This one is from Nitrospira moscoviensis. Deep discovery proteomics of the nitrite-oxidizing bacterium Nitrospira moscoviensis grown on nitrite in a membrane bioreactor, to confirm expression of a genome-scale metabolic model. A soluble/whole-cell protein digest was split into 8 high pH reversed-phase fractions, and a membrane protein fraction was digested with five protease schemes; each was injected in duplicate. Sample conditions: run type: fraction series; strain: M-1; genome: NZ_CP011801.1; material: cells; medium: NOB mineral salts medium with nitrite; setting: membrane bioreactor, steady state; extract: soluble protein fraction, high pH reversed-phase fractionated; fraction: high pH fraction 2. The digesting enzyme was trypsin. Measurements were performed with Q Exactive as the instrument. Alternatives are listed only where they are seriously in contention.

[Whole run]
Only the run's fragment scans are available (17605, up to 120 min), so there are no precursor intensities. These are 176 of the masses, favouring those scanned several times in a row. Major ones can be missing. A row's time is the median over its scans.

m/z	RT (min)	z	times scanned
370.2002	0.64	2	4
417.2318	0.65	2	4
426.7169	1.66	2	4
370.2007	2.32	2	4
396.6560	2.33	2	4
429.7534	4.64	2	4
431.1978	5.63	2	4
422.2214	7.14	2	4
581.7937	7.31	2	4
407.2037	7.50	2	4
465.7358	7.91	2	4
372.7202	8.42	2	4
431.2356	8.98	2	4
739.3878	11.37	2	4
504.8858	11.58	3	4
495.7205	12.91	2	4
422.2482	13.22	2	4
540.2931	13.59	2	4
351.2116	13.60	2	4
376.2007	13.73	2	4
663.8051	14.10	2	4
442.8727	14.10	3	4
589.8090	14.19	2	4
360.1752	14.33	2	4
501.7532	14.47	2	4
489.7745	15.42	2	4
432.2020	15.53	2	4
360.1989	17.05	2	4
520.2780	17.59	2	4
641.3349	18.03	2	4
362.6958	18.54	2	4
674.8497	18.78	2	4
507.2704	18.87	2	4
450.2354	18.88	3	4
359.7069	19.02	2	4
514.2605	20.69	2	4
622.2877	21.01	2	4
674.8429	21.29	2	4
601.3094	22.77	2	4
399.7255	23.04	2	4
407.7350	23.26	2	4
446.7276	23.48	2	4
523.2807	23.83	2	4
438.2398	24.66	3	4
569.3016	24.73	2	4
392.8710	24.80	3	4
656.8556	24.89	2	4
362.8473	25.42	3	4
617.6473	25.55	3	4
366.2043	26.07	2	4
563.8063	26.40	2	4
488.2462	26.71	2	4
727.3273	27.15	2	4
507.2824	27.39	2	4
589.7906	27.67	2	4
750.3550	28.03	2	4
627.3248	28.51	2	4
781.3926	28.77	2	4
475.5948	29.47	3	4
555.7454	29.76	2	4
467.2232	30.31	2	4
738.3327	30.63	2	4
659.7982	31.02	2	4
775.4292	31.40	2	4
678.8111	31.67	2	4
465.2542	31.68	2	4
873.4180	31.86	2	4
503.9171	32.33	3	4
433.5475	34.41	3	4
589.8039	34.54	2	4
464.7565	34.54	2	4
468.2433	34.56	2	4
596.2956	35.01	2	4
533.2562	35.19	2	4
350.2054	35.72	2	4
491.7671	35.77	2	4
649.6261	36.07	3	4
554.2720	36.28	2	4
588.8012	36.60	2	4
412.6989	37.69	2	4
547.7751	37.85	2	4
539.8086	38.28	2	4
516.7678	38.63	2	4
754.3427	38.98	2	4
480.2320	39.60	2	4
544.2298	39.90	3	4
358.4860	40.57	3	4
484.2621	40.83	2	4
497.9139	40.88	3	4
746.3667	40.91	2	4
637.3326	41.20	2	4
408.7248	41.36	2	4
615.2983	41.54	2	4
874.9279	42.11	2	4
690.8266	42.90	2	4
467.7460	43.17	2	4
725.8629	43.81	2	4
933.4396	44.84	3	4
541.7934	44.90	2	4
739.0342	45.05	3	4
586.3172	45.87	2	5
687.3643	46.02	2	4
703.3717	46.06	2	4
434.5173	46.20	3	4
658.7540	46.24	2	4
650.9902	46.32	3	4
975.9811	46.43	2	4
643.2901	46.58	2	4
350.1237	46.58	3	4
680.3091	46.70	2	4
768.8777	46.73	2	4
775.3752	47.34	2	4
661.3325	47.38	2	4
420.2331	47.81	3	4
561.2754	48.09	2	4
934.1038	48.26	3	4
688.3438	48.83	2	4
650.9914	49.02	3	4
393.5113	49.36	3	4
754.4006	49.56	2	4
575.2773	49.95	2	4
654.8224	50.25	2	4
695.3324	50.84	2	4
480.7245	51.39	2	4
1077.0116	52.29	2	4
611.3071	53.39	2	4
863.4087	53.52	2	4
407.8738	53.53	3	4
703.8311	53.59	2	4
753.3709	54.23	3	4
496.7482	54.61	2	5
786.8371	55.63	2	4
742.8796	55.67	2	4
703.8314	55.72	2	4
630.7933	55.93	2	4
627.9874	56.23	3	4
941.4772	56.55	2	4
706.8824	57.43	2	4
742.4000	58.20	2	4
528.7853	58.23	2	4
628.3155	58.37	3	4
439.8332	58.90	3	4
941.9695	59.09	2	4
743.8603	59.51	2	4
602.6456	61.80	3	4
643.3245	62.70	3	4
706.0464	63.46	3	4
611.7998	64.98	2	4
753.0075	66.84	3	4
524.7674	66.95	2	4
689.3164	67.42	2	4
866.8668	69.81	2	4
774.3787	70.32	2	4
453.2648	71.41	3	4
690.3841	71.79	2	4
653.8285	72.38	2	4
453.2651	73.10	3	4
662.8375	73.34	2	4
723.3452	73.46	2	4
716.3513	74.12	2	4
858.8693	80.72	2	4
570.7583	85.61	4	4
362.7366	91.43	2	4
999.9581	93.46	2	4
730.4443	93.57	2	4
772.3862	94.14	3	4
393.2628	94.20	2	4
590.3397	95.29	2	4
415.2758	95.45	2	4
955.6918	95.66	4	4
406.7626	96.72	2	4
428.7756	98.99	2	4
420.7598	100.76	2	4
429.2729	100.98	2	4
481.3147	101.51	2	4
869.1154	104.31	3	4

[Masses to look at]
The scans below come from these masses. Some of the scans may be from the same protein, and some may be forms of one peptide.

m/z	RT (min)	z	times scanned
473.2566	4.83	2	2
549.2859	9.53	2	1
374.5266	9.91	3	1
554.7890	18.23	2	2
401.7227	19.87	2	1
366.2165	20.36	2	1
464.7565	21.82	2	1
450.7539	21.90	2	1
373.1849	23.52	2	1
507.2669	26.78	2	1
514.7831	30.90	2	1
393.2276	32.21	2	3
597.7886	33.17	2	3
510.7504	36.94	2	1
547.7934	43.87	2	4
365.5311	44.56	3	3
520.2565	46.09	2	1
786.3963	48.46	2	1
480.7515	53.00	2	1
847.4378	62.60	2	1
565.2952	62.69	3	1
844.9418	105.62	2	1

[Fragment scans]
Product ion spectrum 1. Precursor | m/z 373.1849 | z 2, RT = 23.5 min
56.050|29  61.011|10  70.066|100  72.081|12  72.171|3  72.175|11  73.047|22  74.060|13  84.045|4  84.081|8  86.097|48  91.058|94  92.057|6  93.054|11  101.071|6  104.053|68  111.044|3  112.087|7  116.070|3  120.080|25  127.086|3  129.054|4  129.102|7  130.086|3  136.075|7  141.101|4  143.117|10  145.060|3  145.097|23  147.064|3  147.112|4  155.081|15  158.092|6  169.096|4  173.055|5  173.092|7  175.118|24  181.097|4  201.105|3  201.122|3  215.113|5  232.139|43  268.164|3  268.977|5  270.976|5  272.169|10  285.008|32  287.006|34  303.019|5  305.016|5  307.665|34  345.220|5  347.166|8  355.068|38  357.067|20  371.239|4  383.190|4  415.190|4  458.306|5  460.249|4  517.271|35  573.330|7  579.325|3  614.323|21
Candidates:
1) MPGIDGR (0.99)
From: Transcriptional regulatory protein ZraR (zraR, A0A0K2GBJ1)
Peak annotations:
56.050|29[unassigned]  61.011|10[unassigned]  70.066|100[imm(P)]  72.081|12[unassigned]  72.171|3[unassigned]  72.175|11[unassigned]  73.047|22[unassigned]  74.060|13[unassigned]  84.045|4[unassigned]  84.081|8[unassigned]  86.097|48[imm(L/I)]  91.058|94[unassigned]  92.057|6[unassigned]  93.054|11[unassigned]  101.071|6[unassigned]  104.053|68[imm(M)]  111.044|3[unassigned]  112.087|7[imm(R-NH3)]  116.070|3[unassigned]  120.080|25[unassigned]  127.086|3[internal PG-CO]  129.054|4[unassigned]  129.102|7[unassigned]  130.086|3[unassigned]  136.075|7[unassigned]  141.101|4[unassigned]  143.117|10[unassigned]  145.060|3[internal DG-CO]  145.097|23[unassigned]  147.064|3[unassigned]  147.112|4[unassigned]  155.081|15[internal PG]  158.092|6[y(1)-NH3]  169.096|4[unassigned]  173.055|5[internal DG]  173.092|7[unassigned]  175.118|24[y(1)]  181.097|4[unassigned]  201.105|3[a(2)]  201.122|3[unassigned]  215.113|5[y(2)-NH3]  232.139|43[y(2)]  268.164|3[internal PGI]  268.977|5[unassigned]  270.976|5[unassigned]  272.169|10[unassigned]  285.008|32[unassigned]  287.006|34[unassigned]  303.019|5[unassigned]  305.016|5[unassigned]  307.665|34[y(6) 2+]  345.220|5[unassigned]  347.166|8[y(3)]  355.068|38[unassigned]  357.067|20[unassigned]  371.239|4[unassigned]  383.190|4[internal PGID]  415.190|4[unassigned]  458.306|5[unassigned]  460.249|4[y(4)]  517.271|35[y(5)]  573.330|7[unassigned]  579.325|3[unassigned]  614.323|21[y(6)]

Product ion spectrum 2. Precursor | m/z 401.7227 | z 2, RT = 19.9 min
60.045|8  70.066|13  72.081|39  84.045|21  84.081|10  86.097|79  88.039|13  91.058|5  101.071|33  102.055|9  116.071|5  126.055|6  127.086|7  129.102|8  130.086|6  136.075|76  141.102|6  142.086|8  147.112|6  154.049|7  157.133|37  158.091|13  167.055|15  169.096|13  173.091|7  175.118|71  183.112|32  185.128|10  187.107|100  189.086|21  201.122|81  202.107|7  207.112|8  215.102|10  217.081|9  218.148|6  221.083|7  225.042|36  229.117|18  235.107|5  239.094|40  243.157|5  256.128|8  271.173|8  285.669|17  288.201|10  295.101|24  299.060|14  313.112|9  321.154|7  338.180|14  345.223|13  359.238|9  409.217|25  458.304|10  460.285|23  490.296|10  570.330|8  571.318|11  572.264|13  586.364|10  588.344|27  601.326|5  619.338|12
Candidates:
1) SEQLGLR (0.85)
2) DVQTALR (0.10)
The fragments do not clearly separate these candidates.
From: Putative Oligoendopeptidase F (NITMOv2_3603, A0A0K2GGB6)
Peak annotations for the first candidate:
60.045|8[a(1)]  70.066|13[unassigned]  72.081|39[unassigned]  84.045|21[imm(E-H2O)]  84.081|10[unassigned]  86.097|79[imm(L/I)]  88.039|13[unassigned]  91.058|5[unassigned]  101.071|33[imm(Q)]  102.055|9[imm(E)]  116.071|5[unassigned]  126.055|6[unassigned]  127.086|7[unassigned]  129.102|8[unassigned]  130.086|6[unassigned]  136.075|76[unassigned]  141.102|6[unassigned]  142.086|8[unassigned]  147.112|6[unassigned]  154.049|7[unassigned]  157.133|37[unassigned]  158.091|13[y(1)-NH3]  167.055|15[unassigned]  169.096|13[unassigned]  173.091|7[unassigned]  175.118|71[y(1)]  183.112|32[unassigned]  185.128|10[unassigned]  187.107|100[unassigned]  189.086|21[a(2)]  201.122|81[unassigned]  202.107|7[unassigned]  207.112|8[unassigned]  215.102|10[unassigned]  217.081|9[b(2)]  218.148|6[unassigned]  221.083|7[unassigned]  225.042|36[unassigned]  229.117|18[unassigned]  235.107|5[unassigned]  239.094|40[unassigned]  243.157|5[unassigned]  256.128|8[unassigned]  271.173|8[y(2)-NH3]  285.669|17[unassigned]  288.201|10[y(2)]  295.101|24[unassigned]  299.060|14[unassigned]  313.112|9[unassigned]  321.154|7[unassigned]  338.180|14[unassigned]  345.223|13[y(3)]  359.238|9[unassigned]  409.217|25[unassigned]  458.304|10[y(4)]  460.285|23[unassigned]  490.296|10[unassigned]  570.330|8[unassigned]  571.318|11[unassigned]  572.264|13[unassigned]  586.364|10[y(5)]  588.344|27[unassigned]  601.326|5[unassigned]  619.338|12[unassigned]

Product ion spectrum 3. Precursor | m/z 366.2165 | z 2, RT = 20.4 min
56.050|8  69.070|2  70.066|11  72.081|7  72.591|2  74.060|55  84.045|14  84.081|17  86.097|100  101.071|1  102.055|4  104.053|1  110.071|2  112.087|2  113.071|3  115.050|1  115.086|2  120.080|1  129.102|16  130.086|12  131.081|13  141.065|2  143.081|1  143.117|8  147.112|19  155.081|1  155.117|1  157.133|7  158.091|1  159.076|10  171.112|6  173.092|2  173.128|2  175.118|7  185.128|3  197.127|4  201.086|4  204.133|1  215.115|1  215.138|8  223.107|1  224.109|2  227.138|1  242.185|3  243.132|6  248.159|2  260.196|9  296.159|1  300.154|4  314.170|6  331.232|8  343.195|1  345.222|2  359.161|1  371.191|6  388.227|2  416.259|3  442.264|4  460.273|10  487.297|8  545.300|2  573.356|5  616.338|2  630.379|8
Candidates:
1) TGIEALK (0.99)
From: phosphoserine phosphatase (thrH, A0A0K2GIK2)
Peak annotations:
56.050|8[unassigned]  69.070|2[unassigned]  70.066|11[unassigned]  72.081|7[unassigned]  72.591|2[unassigned]  74.060|55[a(1)]  84.045|14[imm(E-H2O)]  84.081|17[imm(K-NH3)]  86.097|100[imm(L/I)]  101.071|1[unassigned]  102.055|4[imm(E)]  104.053|1[unassigned]  110.071|2[unassigned]  112.087|2[unassigned]  113.071|3[unassigned]  115.050|1[unassigned]  115.086|2[unassigned]  120.080|1[unassigned]  129.102|16[y(1)-H2O]  130.086|12[y(1)-NH3]  131.081|13[a(2)]  141.065|2[b(2)-H2O]  143.081|1[unassigned]  143.117|8[internal GI-CO]  147.112|19[y(1)]  155.081|1[unassigned]  155.117|1[unassigned]  157.133|7[internal AL-CO]  158.091|1[unassigned]  159.076|10[b(2)]  171.112|6[internal GI]  173.092|2[internal EA-CO]  173.128|2[unassigned]  175.118|7[unassigned]  185.128|3[internal AL]  197.127|4[unassigned]  201.086|4[internal EA]  204.133|1[unassigned]  215.115|1[unassigned]  215.138|8[internal IE-CO]  223.107|1[unassigned]  224.109|2[unassigned]  227.138|1[unassigned]  242.185|3[y(2)-H2O]  243.132|6[internal IE]  248.159|2[unassigned]  260.196|9[y(2)]  296.159|1[internal IEA-H2O]  300.154|4[internal GIE]  314.170|6[internal IEA]  331.232|8[y(3)]  343.195|1[unassigned]  345.222|2[unassigned]  359.161|1[unassigned]  371.191|6[internal GIEA]  388.227|2[unassigned]  416.259|3[unassigned]  442.264|4[y(4)-H2O]  460.273|10[y(4)]  487.297|8[unassigned]  545.300|2[unassigned]  573.356|5[y(5)]  616.338|2[unassigned]  630.379|8[y(6)]

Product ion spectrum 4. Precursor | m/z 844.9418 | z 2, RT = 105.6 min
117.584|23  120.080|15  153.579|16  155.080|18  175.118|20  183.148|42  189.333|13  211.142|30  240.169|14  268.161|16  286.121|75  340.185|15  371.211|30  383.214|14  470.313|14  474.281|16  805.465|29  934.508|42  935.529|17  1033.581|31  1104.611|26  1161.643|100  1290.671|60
Candidates:
1) MGPLEGAVEFIAWLR (0.99)
From: phosphoserine phosphatase (thrH, A0A0K2GIK2)
Peak annotations:
117.584|23[unassigned]  120.080|15[imm(F)]  153.579|16[unassigned]  155.080|18[internal GP]  175.118|20[y(1)]  183.148|42[internal PL-CO]  189.333|13[unassigned]  211.142|30[internal PL]  240.169|14[unassigned]  268.161|16[internal GPL]  286.121|75[b(3)]  340.185|15[internal PLE]  371.211|30[unassigned]  383.214|14[unassigned]  470.313|14[unassigned]  474.281|16[y(3)]  805.465|29[y(6)]  934.508|42[y(7)]  935.529|17[unassigned]  1033.581|31[y(8)]  1104.611|26[y(9)]  1161.643|100[y(10)]  1290.671|60[y(11)]

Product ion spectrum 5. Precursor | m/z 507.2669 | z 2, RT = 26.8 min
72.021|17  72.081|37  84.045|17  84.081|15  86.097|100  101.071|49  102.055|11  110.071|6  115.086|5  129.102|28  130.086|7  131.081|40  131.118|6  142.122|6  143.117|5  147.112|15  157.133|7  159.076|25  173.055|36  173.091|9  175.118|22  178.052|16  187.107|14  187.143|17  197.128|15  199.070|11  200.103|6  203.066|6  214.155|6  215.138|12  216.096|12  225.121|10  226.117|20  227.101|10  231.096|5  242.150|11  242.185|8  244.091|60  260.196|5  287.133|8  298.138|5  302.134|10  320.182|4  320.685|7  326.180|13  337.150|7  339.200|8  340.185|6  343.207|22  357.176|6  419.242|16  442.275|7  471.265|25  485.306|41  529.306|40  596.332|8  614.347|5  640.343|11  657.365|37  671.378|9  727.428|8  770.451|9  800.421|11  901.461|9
Candidates:
1) DGALQSVPAR (0.90)
From: Calcium-transporting ATPase (yloB, A0A0K2GI47)
Peak annotations:
72.021|17[unassigned]  72.081|37[imm(V)]  84.045|17[imm(Q-NH3)]  84.081|15[unassigned]  86.097|100[imm(L/I)]  101.071|49[imm(Q)]  102.055|11[unassigned]  110.071|6[unassigned]  115.086|5[unassigned]  129.102|28[unassigned]  130.086|7[unassigned]  131.081|40[unassigned]  131.118|6[unassigned]  142.122|6[unassigned]  143.117|5[unassigned]  147.112|15[unassigned]  157.133|7[unassigned]  159.076|25[unassigned]  173.055|36[b(2)]  173.091|9[unassigned]  175.118|22[y(1)]  178.052|16[unassigned]  187.107|14[internal SV]  187.143|17[unassigned]  197.128|15[internal VP]  199.070|11[unassigned]  200.103|6[unassigned]  203.066|6[unassigned]  214.155|6[internal LQ-CO]  215.138|12[unassigned]  216.096|12[a(3)]  225.121|10[unassigned]  226.117|20[unassigned]  227.101|10[unassigned]  231.096|5[unassigned]  242.150|11[internal LQ]  242.185|8[unassigned]  244.091|60[b(3)]  260.196|5[unassigned]  287.133|8[unassigned]  298.138|5[unassigned]  302.134|10[unassigned]  320.182|4[y(6)-H2O 2+]  320.685|7[unassigned]  326.180|13[y(3)-NH3]  337.150|7[unassigned]  339.200|8[unassigned]  340.185|6[unassigned]  343.207|22[y(3)]  357.176|6[b(4)]  419.242|16[unassigned]  442.275|7[y(4)]  471.265|25[unassigned]  485.306|41[unassigned]  529.306|40[y(5)]  596.332|8[unassigned]  614.347|5[unassigned]  640.343|11[y(6)-NH3]  657.365|37[y(6)]  671.378|9[unassigned]  727.428|8[unassigned]  770.451|9[y(7)]  800.421|11[unassigned]  901.461|9[unassigned]
Likely also present: SAQLEPQLK/2 at m/z 507.29, with y(1) 147.112, b(2) 159.076, y(2) 260.196, b(3) 287.133, y(4) 485.306, y(5) 614.347, y(6) 727.428

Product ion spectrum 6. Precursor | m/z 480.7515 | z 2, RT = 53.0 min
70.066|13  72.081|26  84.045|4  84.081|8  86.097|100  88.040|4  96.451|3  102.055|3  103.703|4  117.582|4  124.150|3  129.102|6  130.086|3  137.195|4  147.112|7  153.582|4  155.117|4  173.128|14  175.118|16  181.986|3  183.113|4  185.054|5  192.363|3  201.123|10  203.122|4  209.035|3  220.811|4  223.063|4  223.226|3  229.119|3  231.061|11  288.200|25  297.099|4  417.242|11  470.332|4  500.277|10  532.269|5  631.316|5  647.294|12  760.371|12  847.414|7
Candidates:
1) LSLDDIER (0.99)
From: Transcriptional regulatory protein ZraR (zraR, A0A0K2GBJ1)
Peak annotations:
70.066|13[unassigned]  72.081|26[unassigned]  84.045|4[imm(E-H2O)]  84.081|8[unassigned]  86.097|100[imm(L/I)]  88.040|4[imm(D)]  96.451|3[unassigned]  102.055|3[imm(E)]  103.703|4[unassigned]  117.582|4[unassigned]  124.150|3[unassigned]  129.102|6[unassigned]  130.086|3[unassigned]  137.195|4[unassigned]  147.112|7[unassigned]  153.582|4[unassigned]  155.117|4[unassigned]  173.128|14[a(2)]  175.118|16[y(1)]  181.986|3[unassigned]  183.113|4[b(2)-H2O]  185.054|5[unassigned]  192.363|3[unassigned]  201.123|10[b(2)]  203.122|4[unassigned]  209.035|3[unassigned]  220.811|4[unassigned]  223.063|4[unassigned]  223.226|3[unassigned]  229.119|3[internal LD]  231.061|11[internal DD]  288.200|25[unassigned]  297.099|4[unassigned]  417.242|11[y(3)]  470.332|4[unassigned]  500.277|10[unassigned]  532.269|5[y(4)]  631.316|5[unassigned]  647.294|12[y(5)]  760.371|12[y(6)]  847.414|7[y(7)]

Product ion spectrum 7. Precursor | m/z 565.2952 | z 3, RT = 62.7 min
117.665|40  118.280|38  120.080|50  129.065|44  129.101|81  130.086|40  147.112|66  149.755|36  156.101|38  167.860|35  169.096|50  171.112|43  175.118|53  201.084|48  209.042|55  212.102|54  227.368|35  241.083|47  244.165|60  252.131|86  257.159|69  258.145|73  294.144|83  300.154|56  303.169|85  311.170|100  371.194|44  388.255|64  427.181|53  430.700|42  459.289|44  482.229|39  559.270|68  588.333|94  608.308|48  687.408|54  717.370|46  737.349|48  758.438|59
Candidates:
1) NPVPAEEQAAVEALQK (0.99)
From: Putative Peptidase M16 (NITMOv2_4603, A0A0K2GJ59)
Peak annotations:
117.665|40[unassigned]  118.280|38[unassigned]  120.080|50[unassigned]  129.065|44[unassigned]  129.101|81[y(1)-H2O]  130.086|40[y(1)-NH3]  147.112|66[y(1)]  149.755|36[unassigned]  156.101|38[unassigned]  167.860|35[unassigned]  169.096|50[unassigned]  171.112|43[unassigned]  175.118|53[unassigned]  201.084|48[unassigned]  209.042|55[unassigned]  212.102|54[b(2)]  227.368|35[unassigned]  241.083|47[unassigned]  244.165|60[unassigned]  252.131|86[unassigned]  257.159|69[y(2)-H2O]  258.145|73[y(2)-NH3]  294.144|83[b(3)-NH3]  300.154|56[internal AVE]  303.169|85[unassigned]  311.170|100[b(3)]  371.194|44[internal AAVE]  388.255|64[y(3)]  427.181|53[internal PAEE]  430.700|42[unassigned]  459.289|44[y(4)]  482.229|39[unassigned]  559.270|68[unassigned]  588.333|94[y(5)]  608.308|48[b(6)]  687.408|54[y(6)]  717.370|46[unassigned]  737.349|48[b(7)]  758.438|59[y(7)]

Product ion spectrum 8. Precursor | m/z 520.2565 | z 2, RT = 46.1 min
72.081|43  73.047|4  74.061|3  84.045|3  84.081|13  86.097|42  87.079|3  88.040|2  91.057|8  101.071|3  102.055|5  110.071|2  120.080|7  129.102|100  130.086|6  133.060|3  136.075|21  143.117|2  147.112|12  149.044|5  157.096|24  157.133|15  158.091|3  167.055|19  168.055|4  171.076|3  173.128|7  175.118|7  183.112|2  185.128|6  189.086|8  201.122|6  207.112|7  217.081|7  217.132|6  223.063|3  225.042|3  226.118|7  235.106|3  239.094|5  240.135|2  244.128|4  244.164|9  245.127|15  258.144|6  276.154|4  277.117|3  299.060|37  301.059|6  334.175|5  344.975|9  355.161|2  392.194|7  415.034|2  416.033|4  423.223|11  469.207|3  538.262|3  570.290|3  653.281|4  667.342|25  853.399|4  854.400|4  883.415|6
Candidates:
1) GVSEPFFEK (0.99)
From: Sulfide-quinone reductase (sqr, A0A0K2GHC5)
Peak annotations:
72.081|43[imm(V)]  73.047|4[unassigned]  74.061|3[unassigned]  84.045|3[imm(E-H2O)]  84.081|13[imm(K-NH3)]  86.097|42[unassigned]  87.079|3[unassigned]  88.040|2[unassigned]  91.057|8[unassigned]  101.071|3[unassigned]  102.055|5[imm(E)]  110.071|2[unassigned]  120.080|7[imm(F)]  129.102|100[a(2)]  130.086|6[y(1)-NH3]  133.060|3[unassigned]  136.075|21[unassigned]  143.117|2[unassigned]  147.112|12[y(1)]  149.044|5[unassigned]  157.096|24[b(2)]  157.133|15[unassigned]  158.091|3[unassigned]  167.055|19[unassigned]  168.055|4[unassigned]  171.076|3[unassigned]  173.128|7[unassigned]  175.118|7[unassigned]  183.112|2[unassigned]  185.128|6[unassigned]  189.086|8[internal SE-CO]  201.122|6[unassigned]  207.112|7[unassigned]  217.081|7[internal SE]  217.132|6[internal PF-CO]  223.063|3[unassigned]  225.042|3[unassigned]  226.118|7[b(3)-H2O]  235.106|3[unassigned]  239.094|5[unassigned]  240.135|2[unassigned]  244.128|4[b(3)]  244.164|9[unassigned]  245.127|15[internal PF]  258.144|6[y(2)-H2O]  276.154|4[y(2)]  277.117|3[internal FE]  299.060|37[unassigned]  301.059|6[unassigned]  334.175|5[y(5) 2+]  344.975|9[unassigned]  355.161|2[b(4)-H2O]  392.194|7[internal PFF]  415.034|2[unassigned]  416.033|4[unassigned]  423.223|11[y(3)]  469.207|3[unassigned]  538.262|3[unassigned]  570.290|3[y(4)]  653.281|4[unassigned]  667.342|25[y(5)]  853.399|4[unassigned]  854.400|4[unassigned]  883.415|6[y(7)]

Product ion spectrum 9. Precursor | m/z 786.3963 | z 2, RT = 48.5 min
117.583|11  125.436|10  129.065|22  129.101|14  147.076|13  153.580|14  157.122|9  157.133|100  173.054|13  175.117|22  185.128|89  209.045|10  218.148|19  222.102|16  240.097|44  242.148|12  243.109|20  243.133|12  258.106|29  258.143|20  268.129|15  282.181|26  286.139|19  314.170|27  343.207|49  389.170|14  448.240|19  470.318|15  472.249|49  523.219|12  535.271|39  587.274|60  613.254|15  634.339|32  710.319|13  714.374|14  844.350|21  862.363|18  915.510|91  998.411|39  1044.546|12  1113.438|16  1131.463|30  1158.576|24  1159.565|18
Candidates:
1) DGLQNEPAIVSTEAK (0.99)
From: 3-hydroxymethyl-3-methylglutaryl-CoA lyase, cytoplasmic (Hmgcll, A0A0K2G6L9)
Peak annotations:
117.583|11[unassigned]  125.436|10[unassigned]  129.065|22[unassigned]  129.101|14[y(1)-H2O]  147.076|13[unassigned]  153.580|14[unassigned]  157.122|9[unassigned]  157.133|100[unassigned]  173.054|13[b(2)]  175.117|22[unassigned]  185.128|89[unassigned]  209.045|10[unassigned]  218.148|19[y(2)]  222.102|16[unassigned]  240.097|44[unassigned]  242.148|12[unassigned]  243.109|20[unassigned]  243.133|12[unassigned]  258.106|29[unassigned]  258.143|20[a(3)]  268.129|15[b(3)-H2O]  282.181|26[internal PAI]  286.139|19[b(3)]  314.170|27[unassigned]  343.207|49[unassigned]  389.170|14[unassigned]  448.240|19[y(4)]  470.318|15[unassigned]  472.249|49[unassigned]  523.219|12[unassigned]  535.271|39[y(5)]  587.274|60[unassigned]  613.254|15[unassigned]  634.339|32[y(6)]  710.319|13[unassigned]  714.374|14[unassigned]  844.350|21[unassigned]  862.363|18[unassigned]  915.510|91[y(9)]  998.411|39[unassigned]  1044.546|12[y(10)]  1113.438|16[unassigned]  1131.463|30[unassigned]  1158.576|24[unassigned]  1159.565|18[unassigned]

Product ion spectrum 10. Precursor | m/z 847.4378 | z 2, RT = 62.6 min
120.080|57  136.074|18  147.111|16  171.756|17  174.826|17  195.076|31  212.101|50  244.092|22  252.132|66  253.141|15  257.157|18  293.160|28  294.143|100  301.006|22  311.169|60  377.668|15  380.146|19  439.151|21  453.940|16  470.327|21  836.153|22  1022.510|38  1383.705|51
The same neutral mass as scan 7, in a different charge state and at about the same time. Recurring here: that scan's b(2), b(3) and y(1).
Candidates:
1) NPVPAEEQAAVEALQK (0.60)
2) something unlisted (0.40)
From: Putative Peptidase M16 (NITMOv2_4603, A0A0K2GJ59), if the peptide is right
Peak annotations:
120.080|57[unassigned]  136.074|18[unassigned]  147.111|16[y(1)]  171.756|17[unassigned]  174.826|17[unassigned]  195.076|31[b(2)-NH3]  212.101|50[b(2)]  244.092|22[unassigned]  252.132|66[unassigned]  253.141|15[unassigned]  257.157|18[unassigned]  293.160|28[b(3)-H2O]  294.143|100[b(3)-NH3]  301.006|22[unassigned]  311.169|60[b(3)]  377.668|15[unassigned]  380.146|19[unassigned]  439.151|21[unassigned]  453.940|16[unassigned]  470.327|21[unassigned]  836.153|22[unassigned]  1022.510|38[unassigned]  1383.705|51[y(13)]

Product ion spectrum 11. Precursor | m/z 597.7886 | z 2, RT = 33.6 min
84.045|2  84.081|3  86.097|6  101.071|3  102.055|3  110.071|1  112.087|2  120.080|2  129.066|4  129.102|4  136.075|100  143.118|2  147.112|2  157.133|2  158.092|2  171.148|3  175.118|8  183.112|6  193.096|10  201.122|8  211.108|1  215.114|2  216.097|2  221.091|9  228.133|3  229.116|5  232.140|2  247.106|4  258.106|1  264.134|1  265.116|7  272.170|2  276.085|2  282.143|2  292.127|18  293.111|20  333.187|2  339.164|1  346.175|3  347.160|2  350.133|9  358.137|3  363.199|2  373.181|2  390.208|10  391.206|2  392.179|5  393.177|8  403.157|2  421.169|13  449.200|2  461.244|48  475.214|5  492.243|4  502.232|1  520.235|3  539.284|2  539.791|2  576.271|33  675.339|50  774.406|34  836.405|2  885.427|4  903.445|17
Candidates:
1) AGYEVVDAGTGR (0.99)
From: Histidine kinase (NITMOv2_2557, A0A0K2GDE2)
Peak annotations:
84.045|2[imm(E-H2O)]  84.081|3[unassigned]  86.097|6[unassigned]  101.071|3[a(2)]  102.055|3[imm(E)]  110.071|1[unassigned]  112.087|2[imm(R-NH3)]  120.080|2[unassigned]  129.066|4[b(2)]  129.102|4[unassigned]  136.075|100[imm(Y)]  143.118|2[unassigned]  147.112|2[unassigned]  157.133|2[unassigned]  158.092|2[y(1)-NH3]  171.148|3[unassigned]  175.118|8[y(1)]  183.112|6[unassigned]  193.096|10[internal GY-CO]  201.122|8[internal EV-CO]  211.108|1[internal EV-H2O]  215.114|2[y(2)-NH3]  216.097|2[internal GTG]  221.091|9[internal GY]  228.133|3[unassigned]  229.116|5[internal EV]  232.140|2[y(2)]  247.106|4[unassigned]  258.106|1[unassigned]  264.134|1[a(3)]  265.116|7[internal YE-CO]  272.170|2[unassigned]  276.085|2[unassigned]  282.143|2[unassigned]  292.127|18[b(3)]  293.111|20[internal YE]  333.187|2[y(3)]  339.164|1[unassigned]  346.175|3[unassigned]  347.160|2[unassigned]  350.133|9[internal GYE]  358.137|3[unassigned]  363.199|2[unassigned]  373.181|2[y(4)-NH3]  390.208|10[y(4)]  391.206|2[unassigned]  392.179|5[internal YEV]  393.177|8[a(4)]  403.157|2[b(4)-H2O]  421.169|13[b(4)]  449.200|2[internal GYEV]  461.244|48[y(5)]  475.214|5[unassigned]  492.243|4[a(5)]  502.232|1[b(5)-H2O]  520.235|3[b(5)]  539.284|2[unassigned]  539.791|2[unassigned]  576.271|33[y(6)]  675.339|50[y(7)]  774.406|34[y(8)]  836.405|2[unassigned]  885.427|4[unassigned]  903.445|17[y(9)]

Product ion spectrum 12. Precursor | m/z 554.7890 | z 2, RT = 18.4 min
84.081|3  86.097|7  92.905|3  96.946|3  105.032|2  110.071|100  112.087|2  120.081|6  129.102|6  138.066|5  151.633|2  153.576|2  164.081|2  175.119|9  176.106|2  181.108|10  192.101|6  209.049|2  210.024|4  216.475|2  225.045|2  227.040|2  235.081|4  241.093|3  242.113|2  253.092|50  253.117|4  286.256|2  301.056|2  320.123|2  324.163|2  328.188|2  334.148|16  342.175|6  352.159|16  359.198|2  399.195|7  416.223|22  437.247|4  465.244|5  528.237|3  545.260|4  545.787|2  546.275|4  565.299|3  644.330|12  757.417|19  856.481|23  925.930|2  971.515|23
Candidates:
1) HDVIVEGPSR (0.99)
From: Transcriptional regulatory protein ZraR (zraR, A0A0K2GBJ1)
Peak annotations:
84.081|3[unassigned]  86.097|7[imm(L/I)]  92.905|3[unassigned]  96.946|3[unassigned]  105.032|2[unassigned]  110.071|100[imm(H)]  112.087|2[imm(R-NH3)]  120.081|6[unassigned]  129.102|6[unassigned]  138.066|5[unassigned]  151.633|2[unassigned]  153.576|2[unassigned]  164.081|2[unassigned]  175.119|9[y(1)]  176.106|2[unassigned]  181.108|10[unassigned]  192.101|6[unassigned]  209.049|2[unassigned]  210.024|4[unassigned]  216.475|2[unassigned]  225.045|2[unassigned]  227.040|2[unassigned]  235.081|4[b(2)-H2O]  241.093|3[unassigned]  242.113|2[internal GPS]  253.092|50[b(2)]  253.117|4[unassigned]  286.256|2[unassigned]  301.056|2[unassigned]  320.123|2[unassigned]  324.163|2[a(3)]  328.188|2[unassigned]  334.148|16[b(3)-H2O]  342.175|6[y(3)-NH3]  352.159|16[b(3)]  359.198|2[y(3)]  399.195|7[y(4)-NH3]  416.223|22[y(4)]  437.247|4[a(4)]  465.244|5[b(4)]  528.237|3[y(5)-NH3]  545.260|4[y(5)]  545.787|2[p-H2O 2+]  546.275|4[p-NH3 2+]  565.299|3[unassigned]  644.330|12[y(6)]  757.417|19[y(7)]  856.481|23[y(8)]  925.930|2[unassigned]  971.515|23[y(9)]

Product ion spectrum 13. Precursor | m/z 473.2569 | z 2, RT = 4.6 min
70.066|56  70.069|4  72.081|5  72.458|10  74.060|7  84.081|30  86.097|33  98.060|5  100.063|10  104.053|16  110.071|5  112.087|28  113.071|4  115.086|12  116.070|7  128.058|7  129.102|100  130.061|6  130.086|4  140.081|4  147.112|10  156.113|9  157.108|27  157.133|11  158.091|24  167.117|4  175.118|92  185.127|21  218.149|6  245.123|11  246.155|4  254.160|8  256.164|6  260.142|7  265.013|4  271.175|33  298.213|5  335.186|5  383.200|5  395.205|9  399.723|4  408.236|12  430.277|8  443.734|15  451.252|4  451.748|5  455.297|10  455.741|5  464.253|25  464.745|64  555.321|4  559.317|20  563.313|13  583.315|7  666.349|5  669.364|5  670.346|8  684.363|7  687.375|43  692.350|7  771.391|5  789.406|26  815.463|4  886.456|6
Candidates:
1) RPESLTSR (0.99)
From: Transcriptional regulator, LuxR family (NITMOv2_4457, A0A0K2GIR6)
Peak annotations:
70.066|56[imm(P)]  70.069|4[unassigned]  72.081|5[unassigned]  72.458|10[unassigned]  74.060|7[imm(T)]  84.081|30[unassigned]  86.097|33[imm(L/I)]  98.060|5[unassigned]  100.063|10[unassigned]  104.053|16[unassigned]  110.071|5[unassigned]  112.087|28[imm(R-NH3)]  113.071|4[unassigned]  115.086|12[unassigned]  116.070|7[unassigned]  128.058|7[unassigned]  129.102|100[unassigned]  130.061|6[unassigned]  130.086|4[unassigned]  140.081|4[unassigned]  147.112|10[unassigned]  156.113|9[unassigned]  157.108|27[y(1)-H2O]  157.133|11[unassigned]  158.091|24[y(1)-NH3]  167.117|4[unassigned]  175.118|92[y(1)]  185.127|21[unassigned]  218.149|6[unassigned]  245.123|11[y(2)-NH3]  246.155|4[unassigned]  254.160|8[b(2)]  256.164|6[unassigned]  260.142|7[unassigned]  265.013|4[unassigned]  271.175|33[unassigned]  298.213|5[unassigned]  335.186|5[unassigned]  383.200|5[b(3)]  395.205|9[y(7) 2+]  399.723|4[unassigned]  408.236|12[unassigned]  430.277|8[unassigned]  443.734|15[unassigned]  451.252|4[unassigned]  451.748|5[unassigned]  455.297|10[unassigned]  455.741|5[unassigned]  464.253|25[p-H2O 2+]  464.745|64[p-NH3 2+]  555.321|4[a(5)]  559.317|20[unassigned]  563.313|13[y(5)]  583.315|7[b(5)]  666.349|5[b(6)-H2O]  669.364|5[unassigned]  670.346|8[unassigned]  684.363|7[b(6)]  687.375|43[unassigned]  692.350|7[y(6)]  771.391|5[b(7)]  789.406|26[y(7)]  815.463|4[unassigned]  886.456|6[unassigned]

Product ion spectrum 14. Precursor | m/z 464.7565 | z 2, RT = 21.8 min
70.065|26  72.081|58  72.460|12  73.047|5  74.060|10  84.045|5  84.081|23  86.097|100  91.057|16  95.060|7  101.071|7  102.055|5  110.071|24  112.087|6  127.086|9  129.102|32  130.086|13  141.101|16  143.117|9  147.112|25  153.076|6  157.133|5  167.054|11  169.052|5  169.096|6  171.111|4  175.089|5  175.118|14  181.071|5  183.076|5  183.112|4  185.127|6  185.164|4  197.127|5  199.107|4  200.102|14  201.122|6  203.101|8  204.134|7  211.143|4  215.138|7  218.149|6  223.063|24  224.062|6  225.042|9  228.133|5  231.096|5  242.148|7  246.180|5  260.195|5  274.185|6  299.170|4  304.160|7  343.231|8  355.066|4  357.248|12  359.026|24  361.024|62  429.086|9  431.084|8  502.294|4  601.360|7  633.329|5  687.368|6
Candidates:
1) AGLADGTPVK (0.90)
From: Putative Membrane-fusion protein of multidrug efflux transporter (NITMOv2_2502, A0A0K2GD92)
Peak annotations:
70.065|26[imm(P)]  72.081|58[imm(V)]  72.460|12[unassigned]  73.047|5[unassigned]  74.060|10[imm(T)]  84.045|5[unassigned]  84.081|23[imm(K-NH3)]  86.097|100[imm(L/I)]  91.057|16[unassigned]  95.060|7[unassigned]  101.071|7[a(2)]  102.055|5[unassigned]  110.071|24[unassigned]  112.087|6[unassigned]  127.086|9[unassigned]  129.102|32[y(1)-H2O]  130.086|13[y(1)-NH3]  141.101|16[unassigned]  143.117|9[unassigned]  147.112|25[y(1)]  153.076|6[unassigned]  157.133|5[unassigned]  167.054|11[unassigned]  169.052|5[unassigned]  169.096|6[unassigned]  171.111|4[unassigned]  175.089|5[unassigned]  175.118|14[unassigned]  181.071|5[unassigned]  183.076|5[unassigned]  183.112|4[unassigned]  185.127|6[unassigned]  185.164|4[unassigned]  197.127|5[unassigned]  199.107|4[unassigned]  200.102|14[unassigned]  201.122|6[unassigned]  203.101|8[unassigned]  204.134|7[unassigned]  211.143|4[unassigned]  215.138|7[unassigned]  218.149|6[unassigned]  223.063|24[unassigned]  224.062|6[unassigned]  225.042|9[unassigned]  228.133|5[unassigned]  231.096|5[unassigned]  242.148|7[b(3)]  246.180|5[y(2)]  260.195|5[unassigned]  274.185|6[unassigned]  299.170|4[unassigned]  304.160|7[unassigned]  343.231|8[y(3)]  355.066|4[unassigned]  357.248|12[unassigned]  359.026|24[unassigned]  361.024|62[unassigned]  429.086|9[unassigned]  431.084|8[unassigned]  502.294|4[unassigned]  601.360|7[unassigned]  633.329|5[unassigned]  687.368|6[y(7)]

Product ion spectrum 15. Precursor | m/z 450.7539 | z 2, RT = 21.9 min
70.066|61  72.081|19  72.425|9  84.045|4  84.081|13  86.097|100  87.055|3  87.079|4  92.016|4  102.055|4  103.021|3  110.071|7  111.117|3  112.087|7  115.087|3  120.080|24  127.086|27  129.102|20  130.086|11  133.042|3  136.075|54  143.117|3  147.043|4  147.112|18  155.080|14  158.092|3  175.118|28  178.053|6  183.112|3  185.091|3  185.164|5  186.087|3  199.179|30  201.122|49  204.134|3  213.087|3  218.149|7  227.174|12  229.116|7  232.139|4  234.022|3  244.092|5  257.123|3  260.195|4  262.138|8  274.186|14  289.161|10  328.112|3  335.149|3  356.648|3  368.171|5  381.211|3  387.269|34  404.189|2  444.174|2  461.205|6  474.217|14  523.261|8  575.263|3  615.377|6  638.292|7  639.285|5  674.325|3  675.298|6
Candidates:
1) IIVTPDDK (0.99)
From: Ribonuclease G (rng, A0A0K2G8M1)
Peak annotations:
70.066|61[imm(P)]  72.081|19[imm(V)]  72.425|9[unassigned]  84.045|4[unassigned]  84.081|13[imm(K-NH3)]  86.097|100[imm(L/I)]  87.055|3[unassigned]  87.079|4[unassigned]  92.016|4[unassigned]  102.055|4[unassigned]  103.021|3[unassigned]  110.071|7[unassigned]  111.117|3[unassigned]  112.087|7[unassigned]  115.087|3[unassigned]  120.080|24[unassigned]  127.086|27[unassigned]  129.102|20[y(1)-H2O]  130.086|11[y(1)-NH3]  133.042|3[unassigned]  136.075|54[unassigned]  143.117|3[unassigned]  147.043|4[unassigned]  147.112|18[y(1)]  155.080|14[unassigned]  158.092|3[unassigned]  175.118|28[unassigned]  178.053|6[unassigned]  183.112|3[unassigned]  185.091|3[unassigned]  185.164|5[unassigned]  186.087|3[unassigned]  199.179|30[a(2)]  201.122|49[unassigned]  204.134|3[unassigned]  213.087|3[unassigned]  218.149|7[unassigned]  227.174|12[b(2)]  229.116|7[unassigned]  232.139|4[unassigned]  234.022|3[unassigned]  244.092|5[unassigned]  257.123|3[unassigned]  260.195|4[unassigned]  262.138|8[y(2)]  274.186|14[unassigned]  289.161|10[unassigned]  328.112|3[internal PDD]  335.149|3[unassigned]  356.648|3[unassigned]  368.171|5[unassigned]  381.211|3[unassigned]  387.269|34[unassigned]  404.189|2[unassigned]  444.174|2[unassigned]  461.205|6[unassigned]  474.217|14[y(4)]  523.261|8[unassigned]  575.263|3[y(5)]  615.377|6[unassigned]  638.292|7[unassigned]  639.285|5[unassigned]  674.325|3[unassigned]  675.298|6[unassigned]

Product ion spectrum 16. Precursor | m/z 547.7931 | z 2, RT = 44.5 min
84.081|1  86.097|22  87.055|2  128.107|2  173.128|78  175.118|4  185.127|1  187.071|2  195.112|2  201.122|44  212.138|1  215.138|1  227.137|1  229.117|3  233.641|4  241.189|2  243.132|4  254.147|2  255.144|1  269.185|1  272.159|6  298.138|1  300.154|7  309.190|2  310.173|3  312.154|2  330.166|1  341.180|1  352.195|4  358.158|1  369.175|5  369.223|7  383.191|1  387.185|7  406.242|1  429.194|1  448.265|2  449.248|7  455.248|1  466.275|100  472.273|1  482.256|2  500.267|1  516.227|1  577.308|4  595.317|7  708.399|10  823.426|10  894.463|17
Candidates:
1) SLADLEPPPR (0.99)
From: Transcriptional regulator, LuxR family (NITMOv2_4457, A0A0K2GIR6)
Peak annotations:
84.081|1[unassigned]  86.097|22[imm(L/I)]  87.055|2[unassigned]  128.107|2[unassigned]  173.128|78[a(2)]  175.118|4[y(1)]  185.127|1[internal LA]  187.071|2[internal AD]  195.112|2[internal PP]  201.122|44[b(2)]  212.138|1[unassigned]  215.138|1[internal LE-CO]  227.137|1[unassigned]  229.117|3[internal DL]  233.641|4[unassigned]  241.189|2[unassigned]  243.132|4[internal LE]  254.147|2[b(3)-H2O]  255.144|1[y(2)-NH3]  269.185|1[unassigned]  272.159|6[b(3)]  298.138|1[unassigned]  300.154|7[internal LAD]  309.190|2[unassigned]  310.173|3[unassigned]  312.154|2[unassigned]  330.166|1[unassigned]  341.180|1[unassigned]  352.195|4[y(3)-NH3]  358.158|1[internal DLE]  369.175|5[b(4)-H2O]  369.223|7[y(3)]  383.191|1[unassigned]  387.185|7[b(4)]  406.242|1[unassigned]  429.194|1[internal ADLE]  448.265|2[y(4)-H2O]  449.248|7[y(4)-NH3]  455.248|1[unassigned]  466.275|100[y(4)]  472.273|1[a(5)]  482.256|2[b(5)-H2O]  500.267|1[b(5)]  516.227|1[unassigned]  577.308|4[y(5)-H2O]  595.317|7[y(5)]  708.399|10[y(6)]  823.426|10[unassigned]  894.463|17[y(8)]

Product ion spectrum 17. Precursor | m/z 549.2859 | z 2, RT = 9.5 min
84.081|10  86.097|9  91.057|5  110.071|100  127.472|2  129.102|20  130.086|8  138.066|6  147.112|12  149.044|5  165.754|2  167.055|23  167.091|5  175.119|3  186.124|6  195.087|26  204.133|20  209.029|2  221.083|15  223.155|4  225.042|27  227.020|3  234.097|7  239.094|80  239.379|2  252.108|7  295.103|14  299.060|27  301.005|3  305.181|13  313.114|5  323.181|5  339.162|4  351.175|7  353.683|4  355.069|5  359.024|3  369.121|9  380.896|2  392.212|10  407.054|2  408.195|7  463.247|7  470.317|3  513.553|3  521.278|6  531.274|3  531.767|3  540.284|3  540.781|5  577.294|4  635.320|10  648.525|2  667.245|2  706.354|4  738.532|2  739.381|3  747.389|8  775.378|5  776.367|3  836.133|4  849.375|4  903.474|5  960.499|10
Candidates:
1) HGGVGLNASTGK (0.99)
From: Putative Peptidase M16 (NITMOv2_4603, A0A0K2GJ59)
Peak annotations:
84.081|10[imm(K-NH3)]  86.097|9[imm(L/I)]  91.057|5[unassigned]  110.071|100[imm(H)]  127.472|2[unassigned]  129.102|20[y(1)-H2O]  130.086|8[y(1)-NH3]  138.066|6[unassigned]  147.112|12[y(1)]  149.044|5[unassigned]  165.754|2[unassigned]  167.055|23[unassigned]  167.091|5[a(2)]  175.119|3[unassigned]  186.124|6[y(2)-H2O]  195.087|26[b(2)]  204.133|20[y(2)]  209.029|2[unassigned]  221.083|15[unassigned]  223.155|4[unassigned]  225.042|27[unassigned]  227.020|3[unassigned]  234.097|7[b(3)-H2O]  239.094|80[unassigned]  239.379|2[unassigned]  252.108|7[b(3)]  295.103|14[unassigned]  299.060|27[unassigned]  301.005|3[unassigned]  305.181|13[y(3)]  313.114|5[unassigned]  323.181|5[a(4)]  339.162|4[unassigned]  351.175|7[b(4)]  353.683|4[b(8) 2+]  355.069|5[unassigned]  359.024|3[unassigned]  369.121|9[unassigned]  380.896|2[unassigned]  392.212|10[y(4)]  407.054|2[unassigned]  408.195|7[b(5)]  463.247|7[y(5)]  470.317|3[unassigned]  513.553|3[unassigned]  521.278|6[b(6)]  531.274|3[unassigned]  531.767|3[unassigned]  540.284|3[p-H2O 2+]  540.781|5[p-NH3 2+]  577.294|4[y(6)]  635.320|10[b(7)]  648.525|2[unassigned]  667.245|2[unassigned]  706.354|4[b(8)]  738.532|2[unassigned]  739.381|3[unassigned]  747.389|8[y(8)]  775.378|5[b(9)-H2O]  776.367|3[b(9)-NH3]  836.133|4[unassigned]  849.375|4[unassigned]  903.474|5[y(10)]  960.499|10[y(11)]

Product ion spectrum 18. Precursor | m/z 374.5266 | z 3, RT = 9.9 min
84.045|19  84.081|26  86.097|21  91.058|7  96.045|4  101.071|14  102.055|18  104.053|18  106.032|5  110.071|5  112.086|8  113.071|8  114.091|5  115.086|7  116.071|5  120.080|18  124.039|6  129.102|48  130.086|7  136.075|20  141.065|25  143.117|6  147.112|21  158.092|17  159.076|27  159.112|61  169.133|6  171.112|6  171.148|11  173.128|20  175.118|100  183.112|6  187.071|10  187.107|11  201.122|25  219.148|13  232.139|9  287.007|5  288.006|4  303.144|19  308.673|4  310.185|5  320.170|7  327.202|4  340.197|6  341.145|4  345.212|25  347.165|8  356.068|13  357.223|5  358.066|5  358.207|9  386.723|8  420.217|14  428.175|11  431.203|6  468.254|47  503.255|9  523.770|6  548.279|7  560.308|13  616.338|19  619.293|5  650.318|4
Candidates:
1) GEYRPVGSTR (0.99)
From: Transcriptional regulatory protein ZraR (zraR, A0A0K2GBJ1)
Peak annotations:
84.045|19[imm(E-H2O)]  84.081|26[unassigned]  86.097|21[unassigned]  91.058|7[unassigned]  96.045|4[unassigned]  101.071|14[unassigned]  102.055|18[imm(E)]  104.053|18[unassigned]  106.032|5[unassigned]  110.071|5[unassigned]  112.086|8[imm(R-NH3)]  113.071|8[unassigned]  114.091|5[unassigned]  115.086|7[unassigned]  116.071|5[unassigned]  120.080|18[unassigned]  124.039|6[unassigned]  129.102|48[unassigned]  130.086|7[unassigned]  136.075|20[imm(Y)]  141.065|25[unassigned]  143.117|6[unassigned]  147.112|21[unassigned]  158.092|17[y(1)-NH3]  159.076|27[a(2)]  159.112|61[unassigned]  169.133|6[unassigned]  171.112|6[unassigned]  171.148|11[unassigned]  173.128|20[unassigned]  175.118|100[y(1)]  183.112|6[unassigned]  187.071|10[b(2)]  187.107|11[unassigned]  201.122|25[unassigned]  219.148|13[unassigned]  232.139|9[unassigned]  287.007|5[unassigned]  288.006|4[unassigned]  303.144|19[unassigned]  308.673|4[y(6) 2+]  310.185|5[unassigned]  320.170|7[unassigned]  327.202|4[unassigned]  340.197|6[unassigned]  341.145|4[unassigned]  345.212|25[unassigned]  347.165|8[unassigned]  356.068|13[unassigned]  357.223|5[unassigned]  358.066|5[unassigned]  358.207|9[unassigned]  386.723|8[y(7) 2+]  420.217|14[y(4)]  428.175|11[unassigned]  431.203|6[unassigned]  468.254|47[y(8) 2+]  503.255|9[unassigned]  523.770|6[y(9)-H2O 2+]  548.279|7[unassigned]  560.308|13[unassigned]  616.338|19[y(6)]  619.293|5[unassigned]  650.318|4[unassigned]

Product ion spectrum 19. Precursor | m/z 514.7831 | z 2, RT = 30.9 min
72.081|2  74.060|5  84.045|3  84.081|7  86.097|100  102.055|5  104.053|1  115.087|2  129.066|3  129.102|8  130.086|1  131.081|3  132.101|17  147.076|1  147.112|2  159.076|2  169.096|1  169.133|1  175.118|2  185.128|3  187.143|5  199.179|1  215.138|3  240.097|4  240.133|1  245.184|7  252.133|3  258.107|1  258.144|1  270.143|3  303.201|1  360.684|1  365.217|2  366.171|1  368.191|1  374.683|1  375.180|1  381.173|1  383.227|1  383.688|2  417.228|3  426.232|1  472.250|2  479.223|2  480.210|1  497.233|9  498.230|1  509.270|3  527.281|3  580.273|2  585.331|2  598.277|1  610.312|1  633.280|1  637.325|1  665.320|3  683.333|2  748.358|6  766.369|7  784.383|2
Candidates:
1) EQKEPATII (0.98)
From: Peptide deformylase (def, A0A0K2GCZ5)
Peak annotations:
72.081|2[unassigned]  74.060|5[imm(T)]  84.045|3[imm(E-H2O)]  84.081|7[imm(K-NH3)]  86.097|100[imm(L/I)]  102.055|5[a(1)]  104.053|1[unassigned]  115.087|2[unassigned]  129.066|3[unassigned]  129.102|8[unassigned]  130.086|1[unassigned]  131.081|3[unassigned]  132.101|17[y(1)]  147.076|1[unassigned]  147.112|2[unassigned]  159.076|2[unassigned]  169.096|1[internal PA]  169.133|1[unassigned]  175.118|2[unassigned]  185.128|3[unassigned]  187.143|5[internal TI-CO]  199.179|1[unassigned]  215.138|3[internal TI]  240.097|4[b(2)-H2O]  240.133|1[internal KE-H2O]  245.184|7[y(2)]  252.133|3[internal PAT-H2O]  258.107|1[b(2)]  258.144|1[internal KE]  270.143|3[internal PAT]  303.201|1[unassigned]  360.684|1[unassigned]  365.217|2[unassigned]  366.171|1[unassigned]  368.191|1[b(3)-H2O]  374.683|1[unassigned]  375.180|1[unassigned]  381.173|1[unassigned]  383.227|1[internal PATI]  383.688|2[b(7)-H2O 2+]  417.228|3[unassigned]  426.232|1[internal KEPA]  472.250|2[unassigned]  479.223|2[unassigned]  480.210|1[unassigned]  497.233|9[b(4)-H2O]  498.230|1[unassigned]  509.270|3[unassigned]  527.281|3[unassigned]  580.273|2[unassigned]  585.331|2[unassigned]  598.277|1[unassigned]  610.312|1[unassigned]  633.280|1[unassigned]  637.325|1[unassigned]  665.320|3[b(6)-H2O]  683.333|2[b(6)]  748.358|6[unassigned]  766.369|7[b(7)-H2O]  784.383|2[b(7)]

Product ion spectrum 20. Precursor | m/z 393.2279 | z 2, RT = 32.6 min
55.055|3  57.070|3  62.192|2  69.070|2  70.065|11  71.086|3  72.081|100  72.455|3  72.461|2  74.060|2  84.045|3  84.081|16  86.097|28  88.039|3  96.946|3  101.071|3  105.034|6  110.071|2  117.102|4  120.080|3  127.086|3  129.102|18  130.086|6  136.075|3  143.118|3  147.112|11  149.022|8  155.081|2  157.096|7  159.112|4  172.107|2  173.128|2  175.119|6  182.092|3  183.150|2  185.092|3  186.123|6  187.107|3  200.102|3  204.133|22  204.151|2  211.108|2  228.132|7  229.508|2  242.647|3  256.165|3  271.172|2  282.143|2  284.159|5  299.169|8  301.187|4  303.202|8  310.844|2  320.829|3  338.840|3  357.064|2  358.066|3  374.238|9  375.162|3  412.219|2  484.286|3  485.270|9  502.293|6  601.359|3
Candidates: unassigned

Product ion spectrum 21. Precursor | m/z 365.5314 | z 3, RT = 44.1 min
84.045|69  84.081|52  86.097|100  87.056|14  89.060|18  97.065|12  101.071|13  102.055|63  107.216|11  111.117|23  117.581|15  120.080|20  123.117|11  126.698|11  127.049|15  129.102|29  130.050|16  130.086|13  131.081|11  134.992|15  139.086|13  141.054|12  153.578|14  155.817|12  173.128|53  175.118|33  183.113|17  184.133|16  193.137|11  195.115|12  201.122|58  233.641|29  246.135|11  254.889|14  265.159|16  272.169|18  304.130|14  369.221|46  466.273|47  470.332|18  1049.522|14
Same neutral mass as scan 16, at another charge and at about the same time. Recurring here: that scan's b(2), y(1), y(3) and y(4).
Candidates:
1) SLADLEPPPR (0.99)
From: Transcriptional regulator, LuxR family (NITMOv2_4457, A0A0K2GIR6)
Peak annotations:
84.045|69[imm(E-H2O)]  84.081|52[unassigned]  86.097|100[imm(L/I)]  87.056|14[unassigned]  89.060|18[unassigned]  97.065|12[unassigned]  101.071|13[unassigned]  102.055|63[imm(E)]  107.216|11[unassigned]  111.117|23[unassigned]  117.581|15[unassigned]  120.080|20[unassigned]  123.117|11[unassigned]  126.698|11[unassigned]  127.049|15[unassigned]  129.102|29[unassigned]  130.050|16[unassigned]  130.086|13[unassigned]  131.081|11[unassigned]  134.992|15[unassigned]  139.086|13[unassigned]  141.054|12[unassigned]  153.578|14[unassigned]  155.817|12[unassigned]  173.128|53[a(2)]  175.118|33[y(1)]  183.113|17[b(2)-H2O]  184.133|16[unassigned]  193.137|11[unassigned]  195.115|12[unassigned]  201.122|58[b(2)]  233.641|29[y(4) 2+]  246.135|11[unassigned]  254.889|14[unassigned]  265.159|16[unassigned]  272.169|18[y(2)]  304.130|14[unassigned]  369.221|46[y(3)]  466.273|47[y(4)]  470.332|18[unassigned]  1049.522|14[unassigned]

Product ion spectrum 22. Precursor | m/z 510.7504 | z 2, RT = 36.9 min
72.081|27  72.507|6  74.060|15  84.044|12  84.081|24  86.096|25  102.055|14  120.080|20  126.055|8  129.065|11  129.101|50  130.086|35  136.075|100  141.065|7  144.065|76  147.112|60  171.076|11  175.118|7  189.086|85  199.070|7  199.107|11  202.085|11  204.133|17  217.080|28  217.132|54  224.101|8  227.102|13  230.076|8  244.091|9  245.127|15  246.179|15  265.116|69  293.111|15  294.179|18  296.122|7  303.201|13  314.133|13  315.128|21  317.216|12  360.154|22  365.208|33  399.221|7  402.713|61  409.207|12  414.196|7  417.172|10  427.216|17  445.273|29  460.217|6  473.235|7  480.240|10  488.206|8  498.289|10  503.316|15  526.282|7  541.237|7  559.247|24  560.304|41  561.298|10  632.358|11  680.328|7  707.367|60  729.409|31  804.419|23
Candidates:
1) DTPFDGAAVK (0.99)
From: Transcriptional regulatory protein ZraR (zraR, A0A0K2GBJ1)
Peak annotations:
72.081|27[imm(V)]  72.507|6[unassigned]  74.060|15[imm(T)]  84.044|12[unassigned]  84.081|24[imm(K-NH3)]  86.096|25[unassigned]  102.055|14[unassigned]  120.080|20[imm(F)]  126.055|8[unassigned]  129.065|11[unassigned]  129.101|50[y(1)-H2O]  130.086|35[y(1)-NH3]  136.075|100[unassigned]  141.065|7[unassigned]  144.065|76[unassigned]  147.112|60[y(1)]  171.076|11[unassigned]  175.118|7[unassigned]  189.086|85[a(2)]  199.070|7[b(2)-H2O]  199.107|11[unassigned]  202.085|11[unassigned]  204.133|17[unassigned]  217.080|28[b(2)]  217.132|54[unassigned]  224.101|8[unassigned]  227.102|13[unassigned]  230.076|8[unassigned]  244.091|9[internal DGA]  245.127|15[unassigned]  246.179|15[y(2)]  265.116|69[unassigned]  293.111|15[unassigned]  294.179|18[unassigned]  296.122|7[b(3)-H2O]  303.201|13[unassigned]  314.133|13[b(3)]  315.128|21[internal DGAA]  317.216|12[y(3)]  360.154|22[internal PFD]  365.208|33[unassigned]  399.221|7[unassigned]  402.713|61[y(8) 2+]  409.207|12[unassigned]  414.196|7[unassigned]  417.172|10[internal PFDG]  427.216|17[unassigned]  445.273|29[y(5)]  460.217|6[unassigned]  473.235|7[unassigned]  480.240|10[unassigned]  488.206|8[unassigned]  498.289|10[unassigned]  503.316|15[unassigned]  526.282|7[unassigned]  541.237|7[unassigned]  559.247|24[internal PFDGAA]  560.304|41[y(6)]  561.298|10[unassigned]  632.358|11[unassigned]  680.328|7[unassigned]  707.367|60[y(7)]  729.409|31[unassigned]  804.419|23[y(8)]
Likely also present: YEPESLVGK/2 at m/z 511.26, with y(2) 204.133, b(2) 293.111, y(3) 303.201, y(5) 503.316, y(6) 632.358, y(7) 729.409

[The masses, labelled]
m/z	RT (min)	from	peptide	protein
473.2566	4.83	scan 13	RPESLTSR	Transcriptional regulator, LuxR family (A0A0K2GIR6)
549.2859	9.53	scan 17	HGGVGLNASTGK	Putative Peptidase M16 (A0A0K2GJ59)
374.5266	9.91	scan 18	GEYRPVGSTR	zraR
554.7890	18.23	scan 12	HDVIVEGPSR	zraR
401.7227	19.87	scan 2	SEQLGLR	Putative Oligoendopeptidase F (A0A0K2GGB6)
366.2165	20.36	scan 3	TGIEALK	thrH
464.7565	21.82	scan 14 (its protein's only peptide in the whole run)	AGLADGTPVK	Putative Membrane-fusion protein of multidrug efflux transporter (A0A0K2GD92) (rests on one peptide)
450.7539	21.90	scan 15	IIVTPDDK	rng
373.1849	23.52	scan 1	MPGIDGR	zraR
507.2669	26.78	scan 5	DGALQSVPAR	yloB
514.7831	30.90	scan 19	EQKEPATII	def
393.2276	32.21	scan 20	unknown	-
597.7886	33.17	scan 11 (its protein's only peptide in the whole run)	AGYEVVDAGTGR	Histidine kinase (A0A0K2GDE2) (rests on one peptide)
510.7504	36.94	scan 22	DTPFDGAAVK	zraR
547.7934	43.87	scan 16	SLADLEPPPR	Transcriptional regulator, LuxR family (A0A0K2GIR6)
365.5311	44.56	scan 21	SLADLEPPPR	Transcriptional regulator, LuxR family (A0A0K2GIR6)
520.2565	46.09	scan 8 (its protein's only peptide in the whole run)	GVSEPFFEK	sqr (rests on one peptide)
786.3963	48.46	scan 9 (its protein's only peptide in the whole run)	DGLQNEPAIVSTEAK	Hmgcll (rests on one peptide)
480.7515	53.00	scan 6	LSLDDIER	zraR
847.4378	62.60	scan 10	NPVPAEEQAAVEALQK (uncertain)	Putative Peptidase M16 (A0A0K2GJ59), if the peptide is right
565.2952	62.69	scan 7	NPVPAEEQAAVEALQK	Putative Peptidase M16 (A0A0K2GJ59)
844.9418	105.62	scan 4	MGPLEGAVEFIAWLR	thrH

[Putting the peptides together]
- Scans 1, 6, 12, 18 and 22: 5 peptides of Transcriptional regulatory protein ZraR (zraR, A0A0K2GBJ1). These scans cover residues 54-60, 102-111, 137-146, 260-269 and 401-408 of its 445 residues.
- Scans 3 and 4: 2 peptides of phosphoserine phosphatase (thrH, A0A0K2GIK2). These scans cover residues 27-33 and 70-84 of its 205 residues.
- Scans 7 and 17: 2 peptides of Putative Peptidase M16 (NITMOv2_4603, A0A0K2GJ59). These scans cover residues 145-160 and 185-196 of its 543 residues. Scan 10 may belong here too.
- Scans 13, 16 and 21: 2 peptides of Transcriptional regulator, LuxR family (NITMOv2_4457, A0A0K2GIR6). These scans cover residues 13-22 and 25-32 of its 92 residues.